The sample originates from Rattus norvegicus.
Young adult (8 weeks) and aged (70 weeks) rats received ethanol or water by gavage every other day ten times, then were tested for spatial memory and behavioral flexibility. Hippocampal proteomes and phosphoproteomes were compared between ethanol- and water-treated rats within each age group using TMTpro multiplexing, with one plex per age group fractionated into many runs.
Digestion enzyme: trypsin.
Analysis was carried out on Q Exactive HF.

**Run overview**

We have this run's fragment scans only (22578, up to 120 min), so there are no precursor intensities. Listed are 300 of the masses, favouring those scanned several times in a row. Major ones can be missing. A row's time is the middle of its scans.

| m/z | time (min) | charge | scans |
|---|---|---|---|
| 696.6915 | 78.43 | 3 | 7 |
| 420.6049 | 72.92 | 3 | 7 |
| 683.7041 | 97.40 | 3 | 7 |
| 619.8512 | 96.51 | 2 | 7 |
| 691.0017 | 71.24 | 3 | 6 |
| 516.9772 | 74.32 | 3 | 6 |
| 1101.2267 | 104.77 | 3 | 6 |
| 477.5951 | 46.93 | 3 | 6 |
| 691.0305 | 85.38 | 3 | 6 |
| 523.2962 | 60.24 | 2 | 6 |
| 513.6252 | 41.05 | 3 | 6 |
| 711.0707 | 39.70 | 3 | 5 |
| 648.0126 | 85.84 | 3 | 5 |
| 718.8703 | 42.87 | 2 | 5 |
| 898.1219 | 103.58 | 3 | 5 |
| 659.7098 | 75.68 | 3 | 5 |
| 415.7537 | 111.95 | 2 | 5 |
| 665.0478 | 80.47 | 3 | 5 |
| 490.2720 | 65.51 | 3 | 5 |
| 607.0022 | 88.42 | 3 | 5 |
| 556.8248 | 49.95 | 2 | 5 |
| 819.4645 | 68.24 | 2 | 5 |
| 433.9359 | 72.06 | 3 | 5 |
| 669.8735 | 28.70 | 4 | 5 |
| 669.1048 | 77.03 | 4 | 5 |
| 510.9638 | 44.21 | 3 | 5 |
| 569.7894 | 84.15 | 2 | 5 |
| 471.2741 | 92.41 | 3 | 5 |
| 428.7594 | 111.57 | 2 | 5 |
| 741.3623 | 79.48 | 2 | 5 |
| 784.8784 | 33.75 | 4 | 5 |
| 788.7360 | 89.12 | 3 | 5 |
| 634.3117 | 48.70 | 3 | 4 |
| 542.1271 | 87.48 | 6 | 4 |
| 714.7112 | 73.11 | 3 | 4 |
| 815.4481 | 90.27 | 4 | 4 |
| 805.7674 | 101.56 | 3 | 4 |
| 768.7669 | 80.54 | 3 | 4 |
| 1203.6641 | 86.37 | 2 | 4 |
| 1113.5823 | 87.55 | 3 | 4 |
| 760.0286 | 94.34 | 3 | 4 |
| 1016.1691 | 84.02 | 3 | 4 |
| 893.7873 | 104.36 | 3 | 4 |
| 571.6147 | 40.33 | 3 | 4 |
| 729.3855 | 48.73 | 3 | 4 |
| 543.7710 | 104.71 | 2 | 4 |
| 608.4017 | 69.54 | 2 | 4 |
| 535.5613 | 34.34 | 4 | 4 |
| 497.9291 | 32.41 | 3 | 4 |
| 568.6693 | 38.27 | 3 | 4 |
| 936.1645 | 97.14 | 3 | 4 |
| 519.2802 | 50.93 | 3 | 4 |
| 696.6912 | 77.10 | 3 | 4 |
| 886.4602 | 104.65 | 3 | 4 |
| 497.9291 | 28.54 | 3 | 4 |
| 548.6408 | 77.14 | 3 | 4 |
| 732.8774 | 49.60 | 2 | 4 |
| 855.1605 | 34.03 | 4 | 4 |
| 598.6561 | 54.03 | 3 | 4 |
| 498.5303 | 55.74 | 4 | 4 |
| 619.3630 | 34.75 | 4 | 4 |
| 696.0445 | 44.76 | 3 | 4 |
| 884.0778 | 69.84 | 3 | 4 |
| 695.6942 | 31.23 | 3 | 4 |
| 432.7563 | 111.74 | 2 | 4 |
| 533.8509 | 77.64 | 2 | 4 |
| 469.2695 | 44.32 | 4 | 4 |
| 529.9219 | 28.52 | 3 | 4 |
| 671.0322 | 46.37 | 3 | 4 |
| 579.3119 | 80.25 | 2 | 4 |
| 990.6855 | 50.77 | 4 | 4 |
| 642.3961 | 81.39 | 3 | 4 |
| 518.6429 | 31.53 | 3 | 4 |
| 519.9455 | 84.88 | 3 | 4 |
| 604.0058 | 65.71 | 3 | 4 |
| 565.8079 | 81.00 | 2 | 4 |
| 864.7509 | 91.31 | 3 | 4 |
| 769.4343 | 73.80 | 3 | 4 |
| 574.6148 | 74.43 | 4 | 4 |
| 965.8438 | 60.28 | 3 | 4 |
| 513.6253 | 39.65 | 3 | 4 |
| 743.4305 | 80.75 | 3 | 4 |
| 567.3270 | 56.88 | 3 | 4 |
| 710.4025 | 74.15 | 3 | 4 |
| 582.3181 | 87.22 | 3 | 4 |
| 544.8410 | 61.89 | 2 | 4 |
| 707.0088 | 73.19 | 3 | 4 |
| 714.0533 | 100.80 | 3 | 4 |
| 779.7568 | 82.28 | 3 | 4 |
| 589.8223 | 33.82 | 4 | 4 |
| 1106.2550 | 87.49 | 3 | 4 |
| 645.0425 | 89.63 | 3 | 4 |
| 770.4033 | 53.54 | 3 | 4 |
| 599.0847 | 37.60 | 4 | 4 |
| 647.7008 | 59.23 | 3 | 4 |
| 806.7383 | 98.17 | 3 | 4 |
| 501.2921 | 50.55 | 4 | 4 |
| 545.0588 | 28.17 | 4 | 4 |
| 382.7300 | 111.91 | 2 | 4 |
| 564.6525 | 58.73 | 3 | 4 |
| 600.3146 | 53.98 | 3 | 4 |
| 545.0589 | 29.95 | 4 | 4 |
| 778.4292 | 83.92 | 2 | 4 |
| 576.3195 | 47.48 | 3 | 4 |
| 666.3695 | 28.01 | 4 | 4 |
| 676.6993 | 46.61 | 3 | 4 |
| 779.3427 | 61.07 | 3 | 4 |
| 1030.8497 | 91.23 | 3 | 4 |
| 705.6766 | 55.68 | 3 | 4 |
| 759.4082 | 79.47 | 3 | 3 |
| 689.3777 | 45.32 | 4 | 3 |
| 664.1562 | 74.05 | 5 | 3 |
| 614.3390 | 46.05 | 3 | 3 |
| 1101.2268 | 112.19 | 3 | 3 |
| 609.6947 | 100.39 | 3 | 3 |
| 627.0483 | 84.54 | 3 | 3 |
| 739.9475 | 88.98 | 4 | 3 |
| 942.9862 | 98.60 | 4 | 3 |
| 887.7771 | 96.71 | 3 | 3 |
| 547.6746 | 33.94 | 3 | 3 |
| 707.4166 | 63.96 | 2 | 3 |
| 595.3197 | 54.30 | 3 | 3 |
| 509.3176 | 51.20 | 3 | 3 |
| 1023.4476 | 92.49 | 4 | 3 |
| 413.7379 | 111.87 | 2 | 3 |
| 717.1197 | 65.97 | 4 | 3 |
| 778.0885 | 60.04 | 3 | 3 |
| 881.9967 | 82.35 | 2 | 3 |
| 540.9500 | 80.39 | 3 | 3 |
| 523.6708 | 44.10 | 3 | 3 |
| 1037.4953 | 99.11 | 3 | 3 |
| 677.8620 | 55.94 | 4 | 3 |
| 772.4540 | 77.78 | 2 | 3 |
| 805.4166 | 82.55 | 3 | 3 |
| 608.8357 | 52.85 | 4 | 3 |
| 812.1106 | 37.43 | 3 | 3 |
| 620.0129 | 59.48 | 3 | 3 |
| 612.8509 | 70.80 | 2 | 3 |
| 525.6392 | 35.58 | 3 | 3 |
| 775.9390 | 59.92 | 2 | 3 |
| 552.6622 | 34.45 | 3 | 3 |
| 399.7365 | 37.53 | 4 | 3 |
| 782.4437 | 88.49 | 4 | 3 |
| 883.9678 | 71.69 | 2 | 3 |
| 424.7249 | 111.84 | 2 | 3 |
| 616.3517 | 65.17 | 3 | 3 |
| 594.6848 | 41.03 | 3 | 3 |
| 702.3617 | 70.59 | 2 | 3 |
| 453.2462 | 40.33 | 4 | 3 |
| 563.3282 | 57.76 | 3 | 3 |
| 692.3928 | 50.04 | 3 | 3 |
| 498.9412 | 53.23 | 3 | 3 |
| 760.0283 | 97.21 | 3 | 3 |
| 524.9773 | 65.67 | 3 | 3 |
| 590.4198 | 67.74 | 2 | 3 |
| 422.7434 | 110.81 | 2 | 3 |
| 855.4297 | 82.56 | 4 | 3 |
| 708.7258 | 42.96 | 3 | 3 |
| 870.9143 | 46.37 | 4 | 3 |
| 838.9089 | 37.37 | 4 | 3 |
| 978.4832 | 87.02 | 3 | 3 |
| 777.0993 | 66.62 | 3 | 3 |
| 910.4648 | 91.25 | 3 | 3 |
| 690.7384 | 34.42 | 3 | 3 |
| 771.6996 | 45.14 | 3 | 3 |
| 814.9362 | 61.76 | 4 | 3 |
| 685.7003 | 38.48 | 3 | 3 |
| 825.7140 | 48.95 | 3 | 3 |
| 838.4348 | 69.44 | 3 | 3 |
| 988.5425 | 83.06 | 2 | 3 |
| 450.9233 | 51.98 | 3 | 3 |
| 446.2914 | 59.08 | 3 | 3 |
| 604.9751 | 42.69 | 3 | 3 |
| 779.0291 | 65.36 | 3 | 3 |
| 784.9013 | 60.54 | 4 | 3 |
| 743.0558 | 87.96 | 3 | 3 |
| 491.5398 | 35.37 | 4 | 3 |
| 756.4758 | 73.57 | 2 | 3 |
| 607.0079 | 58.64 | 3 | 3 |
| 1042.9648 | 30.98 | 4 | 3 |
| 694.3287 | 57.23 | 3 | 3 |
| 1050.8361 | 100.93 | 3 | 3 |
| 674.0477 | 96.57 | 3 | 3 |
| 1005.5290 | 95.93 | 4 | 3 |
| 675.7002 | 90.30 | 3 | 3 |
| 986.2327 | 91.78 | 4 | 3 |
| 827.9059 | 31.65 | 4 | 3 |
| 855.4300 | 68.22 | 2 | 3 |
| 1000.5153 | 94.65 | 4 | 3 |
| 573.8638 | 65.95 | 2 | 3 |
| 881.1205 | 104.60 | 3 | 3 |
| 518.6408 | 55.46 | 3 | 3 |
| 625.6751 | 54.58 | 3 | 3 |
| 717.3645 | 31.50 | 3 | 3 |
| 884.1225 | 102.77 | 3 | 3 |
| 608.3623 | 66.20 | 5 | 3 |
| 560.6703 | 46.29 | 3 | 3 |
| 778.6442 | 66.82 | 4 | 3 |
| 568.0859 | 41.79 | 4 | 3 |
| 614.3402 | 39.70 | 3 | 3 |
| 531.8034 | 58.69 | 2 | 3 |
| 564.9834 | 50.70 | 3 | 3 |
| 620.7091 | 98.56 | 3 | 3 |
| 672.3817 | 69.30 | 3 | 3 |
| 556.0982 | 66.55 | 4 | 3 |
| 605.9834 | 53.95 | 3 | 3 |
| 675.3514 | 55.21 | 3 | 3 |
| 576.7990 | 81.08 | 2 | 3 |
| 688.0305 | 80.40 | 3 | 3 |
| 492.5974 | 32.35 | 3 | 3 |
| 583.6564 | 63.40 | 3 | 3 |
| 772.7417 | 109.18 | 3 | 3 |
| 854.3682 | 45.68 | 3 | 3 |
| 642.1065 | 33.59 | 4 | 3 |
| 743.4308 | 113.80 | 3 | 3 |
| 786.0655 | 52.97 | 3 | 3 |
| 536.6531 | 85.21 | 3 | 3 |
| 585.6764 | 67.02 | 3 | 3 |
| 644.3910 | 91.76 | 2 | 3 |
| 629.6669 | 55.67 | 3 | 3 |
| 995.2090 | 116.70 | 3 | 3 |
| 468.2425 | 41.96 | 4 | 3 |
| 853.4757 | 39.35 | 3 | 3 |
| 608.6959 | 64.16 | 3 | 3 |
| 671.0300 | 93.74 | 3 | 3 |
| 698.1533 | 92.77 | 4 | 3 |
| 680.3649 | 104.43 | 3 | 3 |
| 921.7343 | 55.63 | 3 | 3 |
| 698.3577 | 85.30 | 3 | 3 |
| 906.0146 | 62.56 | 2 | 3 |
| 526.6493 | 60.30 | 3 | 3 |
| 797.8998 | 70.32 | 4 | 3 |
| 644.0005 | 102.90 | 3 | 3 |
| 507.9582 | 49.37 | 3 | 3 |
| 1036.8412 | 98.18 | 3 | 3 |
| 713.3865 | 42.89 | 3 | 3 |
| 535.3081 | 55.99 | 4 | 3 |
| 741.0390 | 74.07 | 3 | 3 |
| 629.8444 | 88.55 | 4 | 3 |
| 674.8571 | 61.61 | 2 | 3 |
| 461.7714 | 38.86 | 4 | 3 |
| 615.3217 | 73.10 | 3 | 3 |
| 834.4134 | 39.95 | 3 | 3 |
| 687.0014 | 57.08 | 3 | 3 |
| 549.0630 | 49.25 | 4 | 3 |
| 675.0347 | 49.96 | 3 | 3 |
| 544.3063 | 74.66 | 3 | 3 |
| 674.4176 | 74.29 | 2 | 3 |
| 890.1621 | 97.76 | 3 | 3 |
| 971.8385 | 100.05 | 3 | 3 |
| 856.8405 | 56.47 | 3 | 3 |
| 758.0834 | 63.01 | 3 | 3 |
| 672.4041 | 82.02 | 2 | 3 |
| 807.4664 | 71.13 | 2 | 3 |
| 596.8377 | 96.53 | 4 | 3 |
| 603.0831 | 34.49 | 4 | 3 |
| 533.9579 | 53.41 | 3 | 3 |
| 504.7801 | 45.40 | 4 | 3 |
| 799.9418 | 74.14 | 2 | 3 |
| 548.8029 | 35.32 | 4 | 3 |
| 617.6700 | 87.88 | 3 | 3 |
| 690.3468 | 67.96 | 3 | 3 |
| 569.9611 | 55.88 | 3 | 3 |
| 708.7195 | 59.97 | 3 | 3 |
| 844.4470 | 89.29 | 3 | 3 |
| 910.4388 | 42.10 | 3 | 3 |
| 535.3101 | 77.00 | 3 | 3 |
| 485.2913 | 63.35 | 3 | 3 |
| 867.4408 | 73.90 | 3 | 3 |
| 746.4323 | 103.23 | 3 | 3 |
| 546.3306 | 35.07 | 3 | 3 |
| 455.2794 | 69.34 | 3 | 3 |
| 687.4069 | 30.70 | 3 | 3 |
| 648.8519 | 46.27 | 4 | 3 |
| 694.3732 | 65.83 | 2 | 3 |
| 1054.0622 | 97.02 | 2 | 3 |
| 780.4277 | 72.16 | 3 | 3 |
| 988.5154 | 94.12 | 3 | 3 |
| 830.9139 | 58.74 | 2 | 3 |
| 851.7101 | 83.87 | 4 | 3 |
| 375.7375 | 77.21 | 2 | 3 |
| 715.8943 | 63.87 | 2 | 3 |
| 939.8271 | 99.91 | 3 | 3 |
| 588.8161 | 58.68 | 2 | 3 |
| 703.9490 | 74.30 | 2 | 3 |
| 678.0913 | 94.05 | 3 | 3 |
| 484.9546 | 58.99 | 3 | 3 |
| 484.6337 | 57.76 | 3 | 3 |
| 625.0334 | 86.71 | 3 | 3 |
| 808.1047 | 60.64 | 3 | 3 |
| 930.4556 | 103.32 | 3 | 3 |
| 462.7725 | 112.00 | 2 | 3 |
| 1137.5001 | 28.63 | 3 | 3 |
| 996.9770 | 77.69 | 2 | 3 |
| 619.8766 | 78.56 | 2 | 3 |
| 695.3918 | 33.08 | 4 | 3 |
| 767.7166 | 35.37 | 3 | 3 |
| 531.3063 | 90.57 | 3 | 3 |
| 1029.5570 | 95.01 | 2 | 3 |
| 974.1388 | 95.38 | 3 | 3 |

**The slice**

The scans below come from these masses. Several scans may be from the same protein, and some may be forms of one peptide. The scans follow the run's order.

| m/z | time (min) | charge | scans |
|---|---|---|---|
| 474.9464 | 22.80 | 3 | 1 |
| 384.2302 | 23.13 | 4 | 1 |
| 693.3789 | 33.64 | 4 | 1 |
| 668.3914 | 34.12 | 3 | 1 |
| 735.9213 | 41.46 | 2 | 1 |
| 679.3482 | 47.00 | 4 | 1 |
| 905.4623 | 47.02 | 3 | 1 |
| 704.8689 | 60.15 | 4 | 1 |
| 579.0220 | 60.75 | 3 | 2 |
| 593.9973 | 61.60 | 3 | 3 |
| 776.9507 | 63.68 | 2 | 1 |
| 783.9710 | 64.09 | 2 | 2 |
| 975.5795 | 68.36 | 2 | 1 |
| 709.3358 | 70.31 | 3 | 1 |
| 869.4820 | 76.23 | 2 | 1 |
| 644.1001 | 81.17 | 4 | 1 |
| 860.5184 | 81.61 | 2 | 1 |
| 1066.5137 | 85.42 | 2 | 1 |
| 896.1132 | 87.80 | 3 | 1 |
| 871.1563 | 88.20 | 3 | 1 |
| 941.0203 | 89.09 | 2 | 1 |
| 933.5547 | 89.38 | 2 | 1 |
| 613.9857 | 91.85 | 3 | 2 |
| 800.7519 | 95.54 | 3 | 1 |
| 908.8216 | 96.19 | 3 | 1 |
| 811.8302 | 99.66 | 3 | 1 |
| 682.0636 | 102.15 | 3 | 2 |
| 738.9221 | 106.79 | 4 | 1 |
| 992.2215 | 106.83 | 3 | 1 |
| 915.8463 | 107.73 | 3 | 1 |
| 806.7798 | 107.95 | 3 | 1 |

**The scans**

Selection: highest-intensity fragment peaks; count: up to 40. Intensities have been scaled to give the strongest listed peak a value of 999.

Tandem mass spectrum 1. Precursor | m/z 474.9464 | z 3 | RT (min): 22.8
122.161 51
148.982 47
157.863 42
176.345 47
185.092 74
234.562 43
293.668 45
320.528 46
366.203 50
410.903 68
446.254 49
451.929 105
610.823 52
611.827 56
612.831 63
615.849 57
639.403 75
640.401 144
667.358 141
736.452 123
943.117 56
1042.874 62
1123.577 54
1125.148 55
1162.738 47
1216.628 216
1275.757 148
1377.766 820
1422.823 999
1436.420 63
Putative peptide: no peptide assigned

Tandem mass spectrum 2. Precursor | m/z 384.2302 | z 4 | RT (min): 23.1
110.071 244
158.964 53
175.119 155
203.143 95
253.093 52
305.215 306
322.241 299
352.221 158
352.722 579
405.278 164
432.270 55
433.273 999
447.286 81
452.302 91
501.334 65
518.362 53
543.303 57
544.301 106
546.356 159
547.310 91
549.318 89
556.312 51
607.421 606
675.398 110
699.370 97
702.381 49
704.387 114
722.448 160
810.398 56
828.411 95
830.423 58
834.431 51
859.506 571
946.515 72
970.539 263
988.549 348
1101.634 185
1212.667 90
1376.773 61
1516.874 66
Putative peptide: (tmtpro)-QIEHDK(tmtpro)R (0.98)
Assignments:
y1 175.119
y2 607.421
y2+++ 203.143
y3 722.448
y4 859.506
y5 988.549
y6 1101.634
b1 433.273
b2 546.356
b3 675.398
y3-H2O++ 352.722
y5-H2O 970.539
a1 405.278
a2 518.362
HD internal 253.093
imm H 110.071
tag ion 305.215

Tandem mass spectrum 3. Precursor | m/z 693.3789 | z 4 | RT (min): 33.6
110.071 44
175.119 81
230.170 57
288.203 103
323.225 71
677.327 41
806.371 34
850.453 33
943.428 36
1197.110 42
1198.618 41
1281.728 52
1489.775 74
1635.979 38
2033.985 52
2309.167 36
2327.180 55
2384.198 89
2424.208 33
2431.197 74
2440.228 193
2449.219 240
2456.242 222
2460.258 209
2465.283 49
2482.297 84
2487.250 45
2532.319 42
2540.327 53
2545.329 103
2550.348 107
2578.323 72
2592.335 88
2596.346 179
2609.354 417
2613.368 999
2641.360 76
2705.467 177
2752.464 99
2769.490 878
Putative peptide: (tmtpro)-K(tmtpro)SEVNDK(tmtpro)NHEMEEIR (0.90)
Assignments:
y1 175.119
y2 288.203
y5 677.327
y6 806.371
y7 943.428
y9 1489.775
y14 2033.985
b6 1281.728
b13-H2O 2465.283
imm H 110.071

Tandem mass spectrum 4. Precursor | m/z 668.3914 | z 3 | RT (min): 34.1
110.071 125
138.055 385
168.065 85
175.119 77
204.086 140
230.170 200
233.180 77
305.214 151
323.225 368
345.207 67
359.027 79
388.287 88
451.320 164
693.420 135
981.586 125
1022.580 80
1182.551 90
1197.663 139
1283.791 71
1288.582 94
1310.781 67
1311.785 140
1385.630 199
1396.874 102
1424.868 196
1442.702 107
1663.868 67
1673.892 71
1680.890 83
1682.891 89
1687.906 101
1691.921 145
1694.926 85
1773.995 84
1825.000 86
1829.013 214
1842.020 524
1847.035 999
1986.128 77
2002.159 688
Putative peptide: (tmtpro)-EK(tmtpro)DSELNQK(tmtpro) (0.90)
Assignments:
y1 451.320
y3 693.420
y6 1022.580
b3 981.586
b5 1197.663
tag ion 305.214

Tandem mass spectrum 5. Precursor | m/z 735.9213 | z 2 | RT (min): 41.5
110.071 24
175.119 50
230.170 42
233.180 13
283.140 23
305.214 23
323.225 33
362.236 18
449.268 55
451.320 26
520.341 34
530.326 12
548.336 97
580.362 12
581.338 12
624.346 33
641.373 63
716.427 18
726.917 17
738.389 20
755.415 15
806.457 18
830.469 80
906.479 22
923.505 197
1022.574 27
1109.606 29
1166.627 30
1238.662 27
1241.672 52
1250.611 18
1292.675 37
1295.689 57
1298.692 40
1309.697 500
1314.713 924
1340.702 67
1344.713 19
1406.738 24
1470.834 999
Putative peptide: (tmtpro)-GSVPANPGAGLAR (0.99)
Assignments:
y1 175.119
y7 641.373
y8 755.415
y10 923.505
y11 1022.574
y12 1109.606
b1 362.236
b2 449.268
b3 548.336
b5 716.427
b6 830.469
y7-NH3 624.346
y8-NH3 738.389
y10-NH3 906.479
b3-H2O 530.326
a3 520.341
prec-H2O++ 726.917
prec 1470.834
PAN internal 283.140
tag ion 305.214

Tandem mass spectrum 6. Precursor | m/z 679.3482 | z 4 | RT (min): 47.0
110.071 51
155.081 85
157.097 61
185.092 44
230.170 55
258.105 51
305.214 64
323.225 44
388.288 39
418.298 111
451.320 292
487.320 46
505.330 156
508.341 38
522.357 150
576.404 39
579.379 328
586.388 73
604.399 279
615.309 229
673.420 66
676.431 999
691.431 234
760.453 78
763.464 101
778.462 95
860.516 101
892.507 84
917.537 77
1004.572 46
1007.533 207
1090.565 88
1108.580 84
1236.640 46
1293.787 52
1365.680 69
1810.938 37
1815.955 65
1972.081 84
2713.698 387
Putative peptide: (tmtpro)-LSVSSNDTQESGNSSGPSPGAK(tmtpro) (0.99)
Assignments:
y1 451.320
y2 522.357
y3 579.379
y4 676.431
y5 763.464
y6 860.516
y7 917.537
y8 1004.572
b1 418.298
b2 505.330
b3 604.399
b4 691.431
b5 778.462
b6 892.507
b7 1007.533
b8 1108.580
b9 1236.640
b10 1365.680
b2-H2O 487.320
b3-H2O 586.388
b4-H2O 673.420
b5-H2O 760.453
b8-H2O 1090.565
a3 576.404
GP internal 155.081
PS-CO internal 157.097
PS internal 185.092
tag ion 305.214

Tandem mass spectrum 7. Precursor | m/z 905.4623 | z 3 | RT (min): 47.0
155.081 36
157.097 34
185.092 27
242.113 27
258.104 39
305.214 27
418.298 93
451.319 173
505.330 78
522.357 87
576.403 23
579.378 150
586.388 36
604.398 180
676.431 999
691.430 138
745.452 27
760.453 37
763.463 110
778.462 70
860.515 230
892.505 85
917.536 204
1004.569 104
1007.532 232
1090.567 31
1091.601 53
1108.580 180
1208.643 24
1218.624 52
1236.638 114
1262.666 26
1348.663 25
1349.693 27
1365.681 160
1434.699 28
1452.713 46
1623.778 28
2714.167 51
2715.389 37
The same neutral mass as scan 6, at another charge and at about the same time. Shared peaks include that scan's y1, y2, y3, y4, y5, y6, y7 and y8.
Putative peptide: (tmtpro)-LSVSSNDTQESGNSSGPSPGAK(tmtpro) (0.99)
Assignments:
y1 451.319
y2 522.357
y3 579.378
y4 676.431
y5 763.463
y6 860.515
y7 917.536
y8 1004.569
y9 1091.601
y11 1262.666
y12 1349.693
b1 418.298
b2 505.330
b3 604.398
b4 691.430
b5 778.462
b6 892.505
b7 1007.532
b8 1108.580
b9 1236.638
b10 1365.681
b11 1452.713
b13 1623.778
y5-H2O 745.452
b3-H2O 586.388
b5-H2O 760.453
b8-H2O 1090.567
b9-H2O 1218.624
b10-NH3 1348.663
b11-H2O 1434.699
a3 576.403
a9 1208.643
GP internal 155.081
PS-CO internal 157.097
PS internal 185.092
SGP internal 242.113
tag ion 305.214

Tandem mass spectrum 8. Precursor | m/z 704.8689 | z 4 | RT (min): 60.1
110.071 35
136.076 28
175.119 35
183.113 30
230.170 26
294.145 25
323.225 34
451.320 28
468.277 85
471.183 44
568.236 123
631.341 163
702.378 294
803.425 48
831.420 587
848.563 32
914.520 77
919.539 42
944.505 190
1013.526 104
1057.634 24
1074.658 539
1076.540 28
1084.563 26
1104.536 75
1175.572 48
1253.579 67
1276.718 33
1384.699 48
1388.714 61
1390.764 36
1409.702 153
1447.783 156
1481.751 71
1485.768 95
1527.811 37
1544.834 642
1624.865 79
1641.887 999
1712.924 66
Putative peptide: (tmtpro)-YYAELC(cam)APPGNSDPEQLK(tmtpro)R (0.99)
Assignments:
y1 175.119
y4 848.563
y6 1074.658
y8 1276.718
y9 1390.764
y10 1447.783
y11 1544.834
y12 1641.887
y13 1712.924
b1 468.277
b2 631.341
b3 702.378
b4 831.420
b5 944.505
b6 1104.536
b7 1175.572
y6-NH3 1057.634
y11-NH3 1527.811
y12-NH3 1624.865
y17-H2O++ 1084.563
a4 803.425
a6 1076.540
PGNSD internal 471.183
PPGNSD internal 568.236
imm Y 136.076

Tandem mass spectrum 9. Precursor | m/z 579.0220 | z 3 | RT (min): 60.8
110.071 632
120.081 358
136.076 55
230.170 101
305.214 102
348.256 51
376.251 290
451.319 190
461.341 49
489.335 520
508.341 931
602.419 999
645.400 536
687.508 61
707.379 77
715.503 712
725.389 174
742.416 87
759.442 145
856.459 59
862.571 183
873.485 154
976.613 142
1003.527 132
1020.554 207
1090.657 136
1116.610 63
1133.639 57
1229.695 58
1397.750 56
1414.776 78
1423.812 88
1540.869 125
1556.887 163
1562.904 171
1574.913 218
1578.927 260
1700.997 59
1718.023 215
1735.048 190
Putative peptide: (tmtpro)-AILIFNNHGK(tmtpro) (0.99)
Assignments:
y1 451.319
y2 508.341
y3 645.400
y4 759.442
y5 873.485
y6 1020.554
y7 1133.639
b1 376.251
b2 489.335
b3 602.419
b4 715.503
b5 862.571
b6 976.613
b7 1090.657
y4-NH3 742.416
y5-NH3 856.459
y6-NH3 1003.527
y7-NH3 1116.610
y8-NH3 1229.695
a1 348.256
a2 461.341
a4 687.508
prec 1735.048
imm H 110.071
imm F 120.081
tag ion 305.214

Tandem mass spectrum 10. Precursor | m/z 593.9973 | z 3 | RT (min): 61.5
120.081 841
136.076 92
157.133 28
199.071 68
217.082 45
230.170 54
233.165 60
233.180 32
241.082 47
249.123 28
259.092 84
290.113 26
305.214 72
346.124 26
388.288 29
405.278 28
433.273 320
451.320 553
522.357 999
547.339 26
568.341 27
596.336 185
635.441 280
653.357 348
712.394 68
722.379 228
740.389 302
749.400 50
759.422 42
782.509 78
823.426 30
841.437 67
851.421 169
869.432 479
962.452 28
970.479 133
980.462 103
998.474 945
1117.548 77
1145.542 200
Putative peptide: (tmtpro)-QYGSEEFLAK(tmtpro) (0.99)
Assignments:
y1 451.320
y2 522.357
y3 635.441
y4 782.509
b1 433.273
b2 596.336
b3 653.357
b4 740.389
b5 869.432
b6 998.474
b7 1145.542
b4-H2O 722.379
b5-H2O 851.421
b6-H2O 980.462
a1 405.278
a2 568.341
a4 712.394
a5 841.437
a6 970.479
a7 1117.548
SE-H2O internal 199.071
SE internal 217.082
EE-H2O internal 241.082
EE internal 259.092
SEE internal 346.124
imm F 120.081
imm Y 136.076
tag ion 305.214

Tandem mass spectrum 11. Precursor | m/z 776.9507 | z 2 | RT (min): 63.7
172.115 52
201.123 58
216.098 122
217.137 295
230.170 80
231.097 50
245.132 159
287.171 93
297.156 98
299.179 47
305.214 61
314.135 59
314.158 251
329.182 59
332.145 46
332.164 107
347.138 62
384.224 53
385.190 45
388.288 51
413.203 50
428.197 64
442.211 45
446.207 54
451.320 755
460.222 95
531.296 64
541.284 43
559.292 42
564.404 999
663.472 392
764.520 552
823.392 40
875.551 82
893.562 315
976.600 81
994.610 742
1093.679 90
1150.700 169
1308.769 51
Putative peptide: MLSAGVTETVLK(tmtpro) (0.99)
Assignments:
y1 451.320
y2 564.404
y3 663.472
y4 764.520
y5 893.562
y6 994.610
y7 1093.679
y8 1150.700
y10 1308.769
b2 245.132
b3 332.164
b5 460.222
b6 559.292
y5-H2O 875.551
y6-H2O 976.600
b4-H2O 385.190
b5-H2O 442.211
b6-H2O 541.284
a2 217.137
a6 531.296
LS internal 201.123
SAG internal 216.098
TE internal 231.097
TET-H2O internal 314.135
LSAG internal 329.182
TET internal 332.145
tag ion 305.214

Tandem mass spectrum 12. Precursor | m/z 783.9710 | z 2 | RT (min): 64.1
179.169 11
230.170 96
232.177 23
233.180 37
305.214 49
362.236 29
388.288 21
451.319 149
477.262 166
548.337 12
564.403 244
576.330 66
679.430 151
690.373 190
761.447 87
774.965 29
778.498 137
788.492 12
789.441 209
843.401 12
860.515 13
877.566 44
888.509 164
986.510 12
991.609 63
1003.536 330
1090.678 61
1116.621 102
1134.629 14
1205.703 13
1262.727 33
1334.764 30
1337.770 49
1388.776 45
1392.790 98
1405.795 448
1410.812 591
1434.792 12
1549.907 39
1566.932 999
Putative peptide: (tmtpro)-GDVNVVDLK(tmtpro) (0.99)
Assignments:
y1 451.319
y2 564.403
y3 679.430
y4 778.498
y5 877.566
y6 991.609
y7 1090.678
y8 1205.703
b1 362.236
b2 477.262
b3 576.330
b4 690.373
b5 789.441
b6 888.509
b7 1003.536
b8 1116.621
b7-NH3 986.510
a3 548.337
a5 761.447
a6 860.515
prec-H2O++ 774.965
prec 1566.932
tag ion 305.214

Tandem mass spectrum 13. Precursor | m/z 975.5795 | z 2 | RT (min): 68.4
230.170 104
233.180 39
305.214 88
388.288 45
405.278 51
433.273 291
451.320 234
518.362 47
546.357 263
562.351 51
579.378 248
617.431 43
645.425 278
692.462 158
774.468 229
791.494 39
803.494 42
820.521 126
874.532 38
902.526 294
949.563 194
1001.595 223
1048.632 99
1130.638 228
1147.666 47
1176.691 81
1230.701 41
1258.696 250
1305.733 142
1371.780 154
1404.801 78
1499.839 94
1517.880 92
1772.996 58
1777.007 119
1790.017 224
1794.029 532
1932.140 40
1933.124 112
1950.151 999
Putative peptide: (tmtpro)-QLVEQVEQIQK(tmtpro) (0.98)
Assignments:
y1 451.320
y2 579.378
y3 692.462
y4 820.521
y5 949.563
y6 1048.632
y7 1176.691
y8 1305.733
y9 1404.801
y10 1517.880
b1 433.273
b2 546.357
b3 645.425
b4 774.468
b5 902.526
b6 1001.595
b7 1130.638
b8 1258.696
b9 1371.780
b10 1499.839
y2-NH3 562.351
y4-NH3 803.494
a1 405.278
a2 518.362
a3 617.431
a5 874.532
a8 1230.701
prec 1950.151
tag ion 305.214

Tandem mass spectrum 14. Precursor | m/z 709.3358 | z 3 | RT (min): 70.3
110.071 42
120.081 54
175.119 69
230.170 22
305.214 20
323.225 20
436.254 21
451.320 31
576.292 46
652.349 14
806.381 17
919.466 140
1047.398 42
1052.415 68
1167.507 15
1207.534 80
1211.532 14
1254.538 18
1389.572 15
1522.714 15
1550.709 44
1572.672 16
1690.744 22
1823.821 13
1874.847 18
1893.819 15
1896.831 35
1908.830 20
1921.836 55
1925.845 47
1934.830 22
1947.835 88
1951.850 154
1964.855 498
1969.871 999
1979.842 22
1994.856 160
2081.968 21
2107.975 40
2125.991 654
Putative peptide: (tmtpro)-MTNGFSGADLTEIC(cam)QR plus a sodium ion in place of a proton (+21.982 Da), site not determined (0.40); alternatively other (0.60)
Assignments:
y1 175.119
y4 576.292
y6 806.381
y7 919.466
y15 1690.744
b1 436.254
b9 1207.534
b12 1550.709
b14 1823.821
y10-NH3 1167.507
y11-NH3 1254.538
y14-NH3 1572.672
a12 1522.714
prec 2125.991
imm F 120.081
tag ion 305.214

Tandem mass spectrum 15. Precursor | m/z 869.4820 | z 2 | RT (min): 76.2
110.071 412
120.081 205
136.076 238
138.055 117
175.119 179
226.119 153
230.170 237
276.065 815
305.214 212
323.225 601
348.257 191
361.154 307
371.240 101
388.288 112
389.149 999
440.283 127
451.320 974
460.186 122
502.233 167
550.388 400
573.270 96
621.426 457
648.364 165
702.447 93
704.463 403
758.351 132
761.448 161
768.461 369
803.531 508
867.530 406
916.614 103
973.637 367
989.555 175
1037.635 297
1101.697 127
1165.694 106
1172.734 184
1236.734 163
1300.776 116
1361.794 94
Putative peptide: not identified

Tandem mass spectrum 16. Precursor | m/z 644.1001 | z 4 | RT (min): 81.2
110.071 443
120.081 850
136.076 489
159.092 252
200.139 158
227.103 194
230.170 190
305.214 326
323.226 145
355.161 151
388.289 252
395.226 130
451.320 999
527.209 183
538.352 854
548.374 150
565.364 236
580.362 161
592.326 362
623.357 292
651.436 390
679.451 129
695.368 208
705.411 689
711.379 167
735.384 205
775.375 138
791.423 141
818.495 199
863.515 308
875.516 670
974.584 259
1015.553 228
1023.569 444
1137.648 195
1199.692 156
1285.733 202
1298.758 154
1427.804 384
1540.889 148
Putative peptide: (tmtpro)-AESLIGVYPEQGDC(cam)VISK(tmtpro) (0.99)
Assignments:
y1 451.320
y2 538.352
y3 651.436
b3 592.326
b4 705.411
b5 818.495
b6 875.516
b7 974.584
b8 1137.648
PE internal 227.103
PEQ internal 355.161
PEQGD internal 527.209
imm Y 136.076
tag ion 305.214

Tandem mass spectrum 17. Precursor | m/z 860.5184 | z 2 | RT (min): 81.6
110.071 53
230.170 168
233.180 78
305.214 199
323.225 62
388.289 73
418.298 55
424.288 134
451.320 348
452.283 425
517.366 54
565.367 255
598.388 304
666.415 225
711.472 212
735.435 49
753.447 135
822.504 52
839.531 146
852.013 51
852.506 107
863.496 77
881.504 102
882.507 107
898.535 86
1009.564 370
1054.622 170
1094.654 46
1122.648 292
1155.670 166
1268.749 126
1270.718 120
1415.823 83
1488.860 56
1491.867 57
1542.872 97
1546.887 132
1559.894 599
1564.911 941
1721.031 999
Putative peptide: (tmtpro)-FLTSQQLFK(tmtpro) (0.99)
Assignments:
y1 451.320
y2 598.388
y3 711.472
y4 839.531
y6 1054.622
y7 1155.670
y8 1268.749
b1 452.283
b2 565.367
b3 666.415
b4 753.447
b5 881.504
b6 1009.564
b7 1122.648
y4-NH3 822.504
b4-H2O 735.435
b5-H2O 863.496
a1 424.288
a7 1094.654
prec-NH3++ 852.013
tag ion 305.214
b5 M+1 882.507

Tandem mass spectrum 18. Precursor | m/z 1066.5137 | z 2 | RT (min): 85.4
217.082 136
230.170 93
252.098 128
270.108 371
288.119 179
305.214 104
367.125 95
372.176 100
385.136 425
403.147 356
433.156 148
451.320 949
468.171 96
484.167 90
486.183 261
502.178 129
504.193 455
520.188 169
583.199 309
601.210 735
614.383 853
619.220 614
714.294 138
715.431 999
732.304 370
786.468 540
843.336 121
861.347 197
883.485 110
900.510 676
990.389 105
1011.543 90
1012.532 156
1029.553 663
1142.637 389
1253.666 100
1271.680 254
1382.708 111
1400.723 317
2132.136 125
Putative peptide: (ac)-GSTDTDIEELENATYK(tmtpro) (0.99)
Assignments:
y1 451.320
y2 614.383
y3 715.431
y4 786.468
y5 900.510
y6 1029.553
y7 1142.637
y8 1271.680
y9 1400.723
b3 288.119
b4 403.147
b5 504.193
b6 619.220
b7 732.304
b8 861.347
b9 990.389
y5-NH3 883.485
y6-H2O 1011.543
y6-NH3 1012.532
y8-H2O 1253.666
y9-H2O 1382.708
b3-H2O 270.108
b4-H2O 385.136
b5-H2O 486.183
b6-H2O 601.210
b7-H2O 714.294
b8-H2O 843.336
TD internal 217.082
IEE internal 372.176
TDTD internal 433.156
tag ion 305.214

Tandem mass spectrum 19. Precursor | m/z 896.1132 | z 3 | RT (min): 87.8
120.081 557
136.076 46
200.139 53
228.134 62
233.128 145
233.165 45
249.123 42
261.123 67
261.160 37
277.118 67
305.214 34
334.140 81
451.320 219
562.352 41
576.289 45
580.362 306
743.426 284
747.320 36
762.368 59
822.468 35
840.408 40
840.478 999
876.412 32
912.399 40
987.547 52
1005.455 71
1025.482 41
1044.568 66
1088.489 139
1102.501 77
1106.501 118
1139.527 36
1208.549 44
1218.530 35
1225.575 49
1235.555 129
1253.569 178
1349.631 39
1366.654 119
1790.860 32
Putative peptide: NLNPHWNETFLFEGFPYEK(tmtpro) (0.99)
Assignments:
y1 451.320
y2 580.362
y3 743.426
y4 840.478
y5 987.547
y6 1044.568
b2 228.134
b5 576.289
b6 762.368
b7 876.412
b8 1005.455
b9 1106.501
b10 1253.569
b11 1366.654
y2-H2O 562.352
y4-H2O 822.468
b9-H2O 1088.489
b10-H2O 1235.555
b11-NH3 1349.631
a2 200.139
a10 1225.575
PY-CO internal 233.128
FL-CO internal 233.165
TF internal 249.123
PY internal 261.123
FL internal 261.160
FE internal 277.118
FEG internal 334.140
imm F 120.081
imm Y 136.076
tag ion 305.214

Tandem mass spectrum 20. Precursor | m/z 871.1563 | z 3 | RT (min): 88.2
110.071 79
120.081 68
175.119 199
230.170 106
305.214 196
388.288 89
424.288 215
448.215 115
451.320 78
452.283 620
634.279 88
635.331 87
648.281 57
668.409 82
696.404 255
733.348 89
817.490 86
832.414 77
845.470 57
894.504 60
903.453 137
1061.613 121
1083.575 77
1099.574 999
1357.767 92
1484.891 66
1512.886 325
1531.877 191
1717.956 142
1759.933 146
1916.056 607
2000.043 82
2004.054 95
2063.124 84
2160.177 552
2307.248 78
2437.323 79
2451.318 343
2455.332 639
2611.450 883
Putative peptide: (tmtpro)-FPFPTWK(tmtpro)PVAVVGEGTDR (0.99)
Assignments:
y1 175.119
y4 448.215
y6 634.279
y7 733.348
y8 832.414
y9 903.453
y11 1099.574
y12 1531.877
y13 1717.956
y15 1916.056
y16 2063.124
y17 2160.177
b1 452.283
b3 696.404
b5 894.504
b7 1512.886
b17 2437.323
a1 424.288
a3 668.409
a7 1484.891
prec 2611.450
PTWK(tmtpro) internal 817.490
PFPTWK(tmtpro) internal 1061.613
imm F 120.081
tag ion 305.214

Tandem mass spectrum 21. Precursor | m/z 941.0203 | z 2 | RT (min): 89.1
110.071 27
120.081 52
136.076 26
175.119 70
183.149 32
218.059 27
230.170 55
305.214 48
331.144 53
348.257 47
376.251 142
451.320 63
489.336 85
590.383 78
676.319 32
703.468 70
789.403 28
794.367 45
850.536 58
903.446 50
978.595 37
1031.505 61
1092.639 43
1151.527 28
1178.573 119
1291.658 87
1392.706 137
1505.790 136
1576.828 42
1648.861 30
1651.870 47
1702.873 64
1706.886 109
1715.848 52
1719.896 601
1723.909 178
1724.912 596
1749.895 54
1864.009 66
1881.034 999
Putative peptide: (tmtpro)-ALTLFQNINNC(cam)LR (0.99)
Assignments:
y1 175.119
y5 676.319
y6 789.403
y7 903.446
y8 1031.505
y9 1178.573
y10 1291.658
y11 1392.706
y12 1505.790
b1 376.251
b2 489.336
b3 590.383
b4 703.468
b5 850.536
b6 978.595
b7 1092.639
a1 348.257
prec 1881.034
imm F 120.081
tag ion 305.214

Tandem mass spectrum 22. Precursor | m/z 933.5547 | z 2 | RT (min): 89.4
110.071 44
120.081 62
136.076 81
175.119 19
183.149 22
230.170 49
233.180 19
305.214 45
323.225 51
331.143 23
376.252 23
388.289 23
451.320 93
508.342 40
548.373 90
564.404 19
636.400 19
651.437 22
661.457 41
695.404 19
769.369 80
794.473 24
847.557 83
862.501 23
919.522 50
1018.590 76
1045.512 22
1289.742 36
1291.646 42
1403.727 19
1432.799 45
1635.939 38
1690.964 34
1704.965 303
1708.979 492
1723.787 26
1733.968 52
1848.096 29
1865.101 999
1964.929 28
Putative peptide: (tmtpro)-GVAYVYLFTPK(tmtpro) (0.90)
Assignments:
y1 451.320
y2 548.373
b4 695.404
b5 794.473
imm F 120.081
imm Y 136.076
tag ion 305.214

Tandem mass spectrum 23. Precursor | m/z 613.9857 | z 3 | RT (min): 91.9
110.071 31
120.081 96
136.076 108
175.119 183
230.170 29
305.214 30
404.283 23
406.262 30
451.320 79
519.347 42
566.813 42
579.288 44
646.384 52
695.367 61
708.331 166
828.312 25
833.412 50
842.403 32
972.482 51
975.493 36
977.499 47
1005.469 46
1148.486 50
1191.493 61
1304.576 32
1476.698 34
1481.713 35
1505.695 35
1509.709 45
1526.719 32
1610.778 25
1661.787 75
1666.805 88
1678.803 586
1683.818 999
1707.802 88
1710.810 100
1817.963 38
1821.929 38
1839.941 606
Putative peptide: (tmtpro)-TIISYIDEQFER with a sodium ion in place of a proton (+21.982 Da); the site is not settled (0.40); alternatively other (0.60)
Assignments:
y1 175.119
y4 579.288
y5 708.331
b1 406.262
b2 519.347
y6-NH3 828.312
y9-NH3 1191.493
y10-NH3 1304.576
prec 1839.941
imm F 120.081
imm Y 136.076
tag ion 305.214

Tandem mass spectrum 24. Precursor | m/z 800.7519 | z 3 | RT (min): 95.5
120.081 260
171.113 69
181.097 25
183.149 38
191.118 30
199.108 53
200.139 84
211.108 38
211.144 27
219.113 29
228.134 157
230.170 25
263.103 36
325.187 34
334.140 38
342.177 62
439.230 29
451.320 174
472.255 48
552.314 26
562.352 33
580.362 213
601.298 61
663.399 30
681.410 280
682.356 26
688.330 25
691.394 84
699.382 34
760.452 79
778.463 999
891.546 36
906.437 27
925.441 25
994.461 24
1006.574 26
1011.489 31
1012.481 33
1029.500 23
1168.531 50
Putative peptide: NLNPIFNESFAFDIPTEK(tmtpro) (0.99)
Assignments:
y1 451.320
y2 580.362
y3 681.410
y4 778.463
y5 891.546
y6 1006.574
b2 228.134
b3 342.177
b4 439.230
b5 552.314
b6 699.382
b9 1029.500
y2-H2O 562.352
y3-H2O 663.399
y4-H2O 760.452
b2-NH3 211.108
b6-NH3 682.356
b8-NH3 925.441
b9-H2O 1011.489
b9-NH3 1012.481
a2 200.139
PT-CO internal 171.113
PT-H2O internal 181.097
PI-CO internal 183.149
FA-CO internal 191.118
PT internal 199.108
PI internal 211.144
FA internal 219.113
FD internal 263.103
LNP internal 325.187
AFD internal 334.140
NPIF internal 472.255
PIFNE internal 601.298
PIFNES internal 688.330
imm F 120.081

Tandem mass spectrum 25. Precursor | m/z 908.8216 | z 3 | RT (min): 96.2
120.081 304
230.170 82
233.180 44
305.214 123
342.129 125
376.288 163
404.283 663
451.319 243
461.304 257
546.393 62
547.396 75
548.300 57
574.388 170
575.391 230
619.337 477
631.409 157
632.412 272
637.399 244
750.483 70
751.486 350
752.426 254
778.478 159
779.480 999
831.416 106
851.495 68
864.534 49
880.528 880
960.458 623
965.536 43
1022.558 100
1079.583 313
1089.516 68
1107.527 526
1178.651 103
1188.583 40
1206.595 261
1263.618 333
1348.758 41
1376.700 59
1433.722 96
Putative peptide: (tmtpro)-DQAPDEFVGLGLVGGNVDWK(tmtpro) (0.99)
Assignments:
y1 451.319
y2 637.399
y3 752.426
y4 851.495
y5 965.536
y6 1022.558
y7 1079.583
y8 1178.651
y10 1348.758
b2 548.300
b3 619.337
b5 831.416
b6 960.458
b7 1107.527
b8 1206.595
b9 1263.618
b10 1376.700
b11 1433.722
b7-H2O 1089.516
b8-H2O 1188.583
PDE internal 342.129
imm F 120.081
tag ion 305.214

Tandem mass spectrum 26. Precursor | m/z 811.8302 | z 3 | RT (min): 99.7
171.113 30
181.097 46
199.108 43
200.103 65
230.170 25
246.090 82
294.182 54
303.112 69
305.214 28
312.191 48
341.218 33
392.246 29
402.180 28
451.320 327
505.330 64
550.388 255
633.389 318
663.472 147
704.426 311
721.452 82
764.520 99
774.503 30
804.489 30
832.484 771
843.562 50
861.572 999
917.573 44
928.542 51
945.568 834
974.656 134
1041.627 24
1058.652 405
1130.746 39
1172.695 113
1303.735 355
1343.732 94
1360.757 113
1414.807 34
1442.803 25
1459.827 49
Putative peptide: (tmtpro)-SLQAQLINMGVIPTLVK(tmtpro) (0.99)
Assignments:
y1 451.320
y2 550.388
y3 663.472
y4 764.520
y5 861.572
y6 974.656
y8 1130.746
b1 392.246
b2 505.330
b3 633.389
b4 704.426
b5 832.484
b6 945.568
b7 1058.652
b8 1172.695
b9 1303.735
b10 1360.757
b11 1459.827
y5-H2O 843.562
b6-NH3 928.542
b7-NH3 1041.627
b10-NH3 1343.732
b11-NH3 1442.803
a5 804.489
a6 917.573
PT-CO internal 171.113
PT-H2O internal 181.097
PT internal 199.108
QA internal 200.103
NM internal 246.090
IPT-H2O internal 294.182
NMG internal 303.112
IPT internal 312.191
LIN internal 341.218
NMGV internal 402.180
tag ion 305.214

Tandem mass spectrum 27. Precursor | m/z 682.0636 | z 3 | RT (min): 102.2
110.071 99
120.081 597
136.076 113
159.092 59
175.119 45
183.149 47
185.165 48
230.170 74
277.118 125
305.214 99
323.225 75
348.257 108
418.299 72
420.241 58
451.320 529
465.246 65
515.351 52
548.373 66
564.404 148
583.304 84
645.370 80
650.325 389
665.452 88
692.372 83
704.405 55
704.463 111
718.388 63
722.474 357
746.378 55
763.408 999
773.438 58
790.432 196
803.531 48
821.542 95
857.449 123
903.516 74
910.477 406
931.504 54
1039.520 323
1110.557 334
Putative peptide: (tmtpro)-C(cam)ANLFEALVGTLK(tmtpro) (0.99)
Assignments:
y1 451.320
y2 564.404
y3 665.452
y4 722.474
y5 821.542
b1 465.246
b3 650.325
b4 763.408
b5 910.477
b6 1039.520
b7 1110.557
y4-H2O 704.463
y5-H2O 803.531
b4-NH3 746.378
FE internal 277.118
imm F 120.081
tag ion 305.214

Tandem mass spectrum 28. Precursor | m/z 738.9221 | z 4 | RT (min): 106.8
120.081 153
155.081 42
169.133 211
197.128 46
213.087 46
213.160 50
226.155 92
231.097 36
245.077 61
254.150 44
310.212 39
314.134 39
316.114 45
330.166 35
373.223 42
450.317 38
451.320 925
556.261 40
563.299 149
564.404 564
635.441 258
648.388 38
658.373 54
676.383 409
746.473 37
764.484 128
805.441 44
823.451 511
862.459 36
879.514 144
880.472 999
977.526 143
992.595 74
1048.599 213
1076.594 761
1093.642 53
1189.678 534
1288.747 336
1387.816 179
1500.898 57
Putative peptide: (tmtpro)-EEIFGPVLVVLETETLDEAIK(tmtpro) (0.99)
Assignments:
y1 451.320
y2 564.404
y3 635.441
y4 764.484
y5 879.514
y6 992.595
y7 1093.642
b2 563.299
b3 676.383
b4 823.451
b5 880.472
b6 977.526
b7 1076.594
b8 1189.678
b9 1288.747
b10 1387.816
b11 1500.898
y4-H2O 746.473
b3-H2O 658.373
b4-H2O 805.441
b5-H2O 862.459
a3 648.388
a7 1048.599
GP internal 155.081
PV-CO internal 169.133
PV internal 197.128
ET-H2O internal 213.087
VL internal 213.160
ET internal 231.097
DE internal 245.077
GPV internal 254.150
PVL internal 310.212
DEA internal 316.114
TLD internal 330.166
imm F 120.081

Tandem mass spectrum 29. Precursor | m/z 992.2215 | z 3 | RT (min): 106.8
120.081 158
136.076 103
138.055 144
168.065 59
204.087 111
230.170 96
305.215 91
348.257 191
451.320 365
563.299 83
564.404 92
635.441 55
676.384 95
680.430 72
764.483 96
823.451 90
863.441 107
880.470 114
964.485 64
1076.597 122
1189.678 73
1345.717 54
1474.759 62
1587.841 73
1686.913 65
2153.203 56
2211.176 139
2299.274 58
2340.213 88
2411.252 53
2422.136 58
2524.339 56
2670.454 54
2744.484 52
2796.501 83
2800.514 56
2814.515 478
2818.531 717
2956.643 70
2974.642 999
Relative to scan 28, the neutral mass is about 21.98 Da heavier. The peaks in common include that scan's b4, b5, b7, b8, y1, y2, y3 and y4.
Putative peptide: (tmtpro)-EEIFGPVLVVLETETLDEAIK(tmtpro) with a sodium ion in place of a proton (+21.982 Da) (unlocalised) (0.90)
Assignments:
y1 451.320
y2 564.404
y3 635.441
y4 764.483
y10 1474.759
y11 1587.841
y12 1686.913
y18 2299.274
b2 563.299
b3 676.384
b4 823.451
b5 880.470
b7 1076.597
b8 1189.678
b17 2211.176
b18 2340.213
b19 2411.252
b20 2524.339
prec 2974.642
imm F 120.081
tag ion 305.215

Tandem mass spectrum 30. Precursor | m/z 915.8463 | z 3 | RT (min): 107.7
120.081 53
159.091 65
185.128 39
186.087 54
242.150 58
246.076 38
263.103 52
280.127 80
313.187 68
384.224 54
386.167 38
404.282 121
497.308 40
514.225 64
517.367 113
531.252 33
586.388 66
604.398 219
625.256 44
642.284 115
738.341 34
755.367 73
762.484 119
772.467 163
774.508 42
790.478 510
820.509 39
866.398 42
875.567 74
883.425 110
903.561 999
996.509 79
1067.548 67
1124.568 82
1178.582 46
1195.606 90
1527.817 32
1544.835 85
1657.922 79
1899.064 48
Putative peptide: (tmtpro)-VLSWIPSNSQQLQLAGALAIANF (0.90)
Assignments:
y2 280.127
b1 404.282
b2 517.367
b3 604.398
b4 790.478
b5 903.561
b11 1544.835
b12 1657.922
b14 1899.064
y2-NH3 263.103
b3-H2O 586.388
b4-H2O 772.467
b11-NH3 1527.817
a4 762.484
a5 875.567
LA internal 185.128
AN internal 186.087
QL internal 242.150
QLA internal 313.187
PSNS internal 386.167
PSNSQ internal 514.225
PSNSQQ internal 642.284
imm F 120.081
imm W 159.091

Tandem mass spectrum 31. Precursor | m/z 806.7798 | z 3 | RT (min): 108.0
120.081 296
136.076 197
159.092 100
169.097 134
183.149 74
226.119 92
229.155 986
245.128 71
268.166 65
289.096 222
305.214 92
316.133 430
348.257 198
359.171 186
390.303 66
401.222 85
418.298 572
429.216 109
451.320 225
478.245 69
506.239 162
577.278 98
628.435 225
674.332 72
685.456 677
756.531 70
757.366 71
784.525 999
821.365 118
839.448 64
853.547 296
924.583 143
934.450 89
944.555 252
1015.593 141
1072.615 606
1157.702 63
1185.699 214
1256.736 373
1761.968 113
Putative peptide: (tmtpro)-LPLGVC(cam)AGIAPFNFPAM(ox)IPL (0.85); alternatively (tmtpro)-LPLGVC(cam)AGIAPFNFP(ox)AMIPL (0.10)
Localization is not certain.
Assignments (top candidate):
y2 229.155
b1 418.298
b3 628.435
b4 685.456
b5 784.525
b6 944.555
b7 1015.593
b8 1072.615
b9 1185.699
b10 1256.736
b14 1761.968
a1 390.303
a5 756.531
a9 1157.702
AP internal 169.097
PF internal 245.128
PLG internal 268.166
C(cam)AG internal 289.096
PAM(ox) internal 316.133
PFN internal 359.171
PAM(ox)I internal 429.216
PFNF internal 506.239
PFNFPA internal 674.332
imm F 120.081
tag ion 305.214

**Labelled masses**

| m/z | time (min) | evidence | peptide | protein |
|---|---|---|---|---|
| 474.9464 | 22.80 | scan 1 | unknown | - |
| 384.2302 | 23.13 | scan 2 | (tmtpro)-QIEHDK(tmtpro)R | Rap1gds1 |
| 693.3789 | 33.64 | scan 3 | (tmtpro)-K(tmtpro)SEVNDK(tmtpro)NHEMEEIR | Smc1a |
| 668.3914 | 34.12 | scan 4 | (tmtpro)-EK(tmtpro)DSELNQK(tmtpro) | Smc1a |
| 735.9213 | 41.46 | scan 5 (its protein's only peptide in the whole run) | (tmtpro)-GSVPANPGAGLAR | Fam185a (rests on one peptide) |
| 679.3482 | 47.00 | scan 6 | (tmtpro)-LSVSSNDTQESGNSSGPSPGAK(tmtpro) | Arfgef1 |
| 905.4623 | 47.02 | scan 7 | (tmtpro)-LSVSSNDTQESGNSSGPSPGAK(tmtpro) | Arfgef1 |
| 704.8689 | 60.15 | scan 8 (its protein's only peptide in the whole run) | (tmtpro)-YYAELC(cam)APPGNSDPEQLK(tmtpro)R | Pgm2 (rests on one peptide) |
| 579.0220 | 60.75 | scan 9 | (tmtpro)-AILIFNNHGK(tmtpro) | Ap3s1 |
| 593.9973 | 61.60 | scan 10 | (tmtpro)-QYGSEEFLAK(tmtpro) | Cct8 |
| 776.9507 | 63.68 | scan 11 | MLSAGVTETVLK(tmtpro) | Rap1gds1 |
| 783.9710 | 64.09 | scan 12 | (tmtpro)-GDVNVVDLK(tmtpro) | Pde1a |
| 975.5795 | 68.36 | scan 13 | (tmtpro)-QLVEQVEQIQK(tmtpro) | Tmed9 |
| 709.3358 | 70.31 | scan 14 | (tmtpro)-MTNGFSGADLTEIC(cam)QR plus a sodium ion in place of a proton (+21.982 Da), site not determined (only a guess) | Vcp, if the peptide is right |
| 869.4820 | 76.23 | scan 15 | unknown | - |
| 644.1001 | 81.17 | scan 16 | (tmtpro)-AESLIGVYPEQGDC(cam)VISK(tmtpro) | Smc1a |
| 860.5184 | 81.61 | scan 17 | (tmtpro)-FLTSQQLFK(tmtpro) | Arfgef1 |
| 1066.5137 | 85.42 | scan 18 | (ac)-GSTDTDIEELENATYK(tmtpro) | Pde1a |
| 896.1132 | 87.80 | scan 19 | NLNPHWNETFLFEGFPYEK(tmtpro) | Syt7 (or a close relative) |
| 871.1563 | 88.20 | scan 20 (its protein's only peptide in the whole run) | (tmtpro)-FPFPTWK(tmtpro)PVAVVGEGTDR | Antkmt (rests on one peptide) |
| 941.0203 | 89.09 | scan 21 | (tmtpro)-ALTLFQNINNC(cam)LR | Armc10 |
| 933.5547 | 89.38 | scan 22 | (tmtpro)-GVAYVYLFTPK(tmtpro) | Tdrd7 |
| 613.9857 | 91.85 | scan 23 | (tmtpro)-TIISYIDEQFER plus a sodium ion in place of a proton (+21.982 Da), site not determined (only a guess) | Septin2, if the peptide is right |
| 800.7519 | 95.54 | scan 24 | NLNPIFNESFAFDIPTEK(tmtpro) | Syt7 (or a close relative) |
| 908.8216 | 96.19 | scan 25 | (tmtpro)-DQAPDEFVGLGLVGGNVDWK(tmtpro) | Arfgef1 |
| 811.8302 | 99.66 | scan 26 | (tmtpro)-SLQAQLINMGVIPTLVK(tmtpro) | Rap1gds1 |
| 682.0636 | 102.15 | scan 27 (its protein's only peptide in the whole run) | (tmtpro)-C(cam)ANLFEALVGTLK(tmtpro) | Abracl (rests on one peptide) |
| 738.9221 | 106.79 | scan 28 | (tmtpro)-EEIFGPVLVVLETETLDEAIK(tmtpro) | Aldh6a1 |
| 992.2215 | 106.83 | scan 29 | (tmtpro)-EEIFGPVLVVLETETLDEAIK(tmtpro) with a sodium ion in place of a proton (+21.982 Da) (unlocalised) | Aldh6a1 |
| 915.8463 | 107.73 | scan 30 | (tmtpro)-VLSWIPSNSQQLQLAGALAIANF | Rap1gds1 |
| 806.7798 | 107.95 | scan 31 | (tmtpro)-LPLGVC(cam)AGIAPFNFPAM(ox)IPL (site uncertain) | Aldh6a1 |

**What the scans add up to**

- Scans 2, 11, 26 and 30: 4 peptides of Rap1 GTPase-GDP dissociation stimulator 1 (Rap1gds1, A0A0G2K1D2). These scans cover residues 171-187, 235-241, 321-343 and 398-409 of its 607 residues.
- Scans 3, 4 and 16: 3 peptides of Structural maintenance of chromosomes protein 1A (Smc1a, Q9Z1M9). These scans cover residues 286-294, 881-895 and 1197-1214 of its 1233 residues.
- Scans 6, 7, 17 and 25: 3 peptides of Brefeldin A-inhibited guanine nucleotide-exchange protein 1 (Arfgef1, D4A631). These scans cover residues 390-411, 1082-1101 and 1670-1678 of its 1846 residues.
- Scans 12 and 18: 2 peptides of Phosphodiesterase (Pde1a, A0A8I5Y792). These scans cover residues 25-40 and 68-76 of its 565 residues.
- Scans 19 and 24: 2 peptides of Isoform 2 of Synaptotagmin-7 (Syt7, Q62747-2). These scans cover residues 479-497 and 612-629 of its 687 residues. Each could also come from a close relative.
- Scans 28, 29 and 31: 2 peptides of Methylmalonate-semialdehyde/malonate-semialdehyde dehydrogenase [acylating], mitochondrial (Aldh6a1, Q02253). These scans cover residues 174-193 and 416-436 of its 535 residues.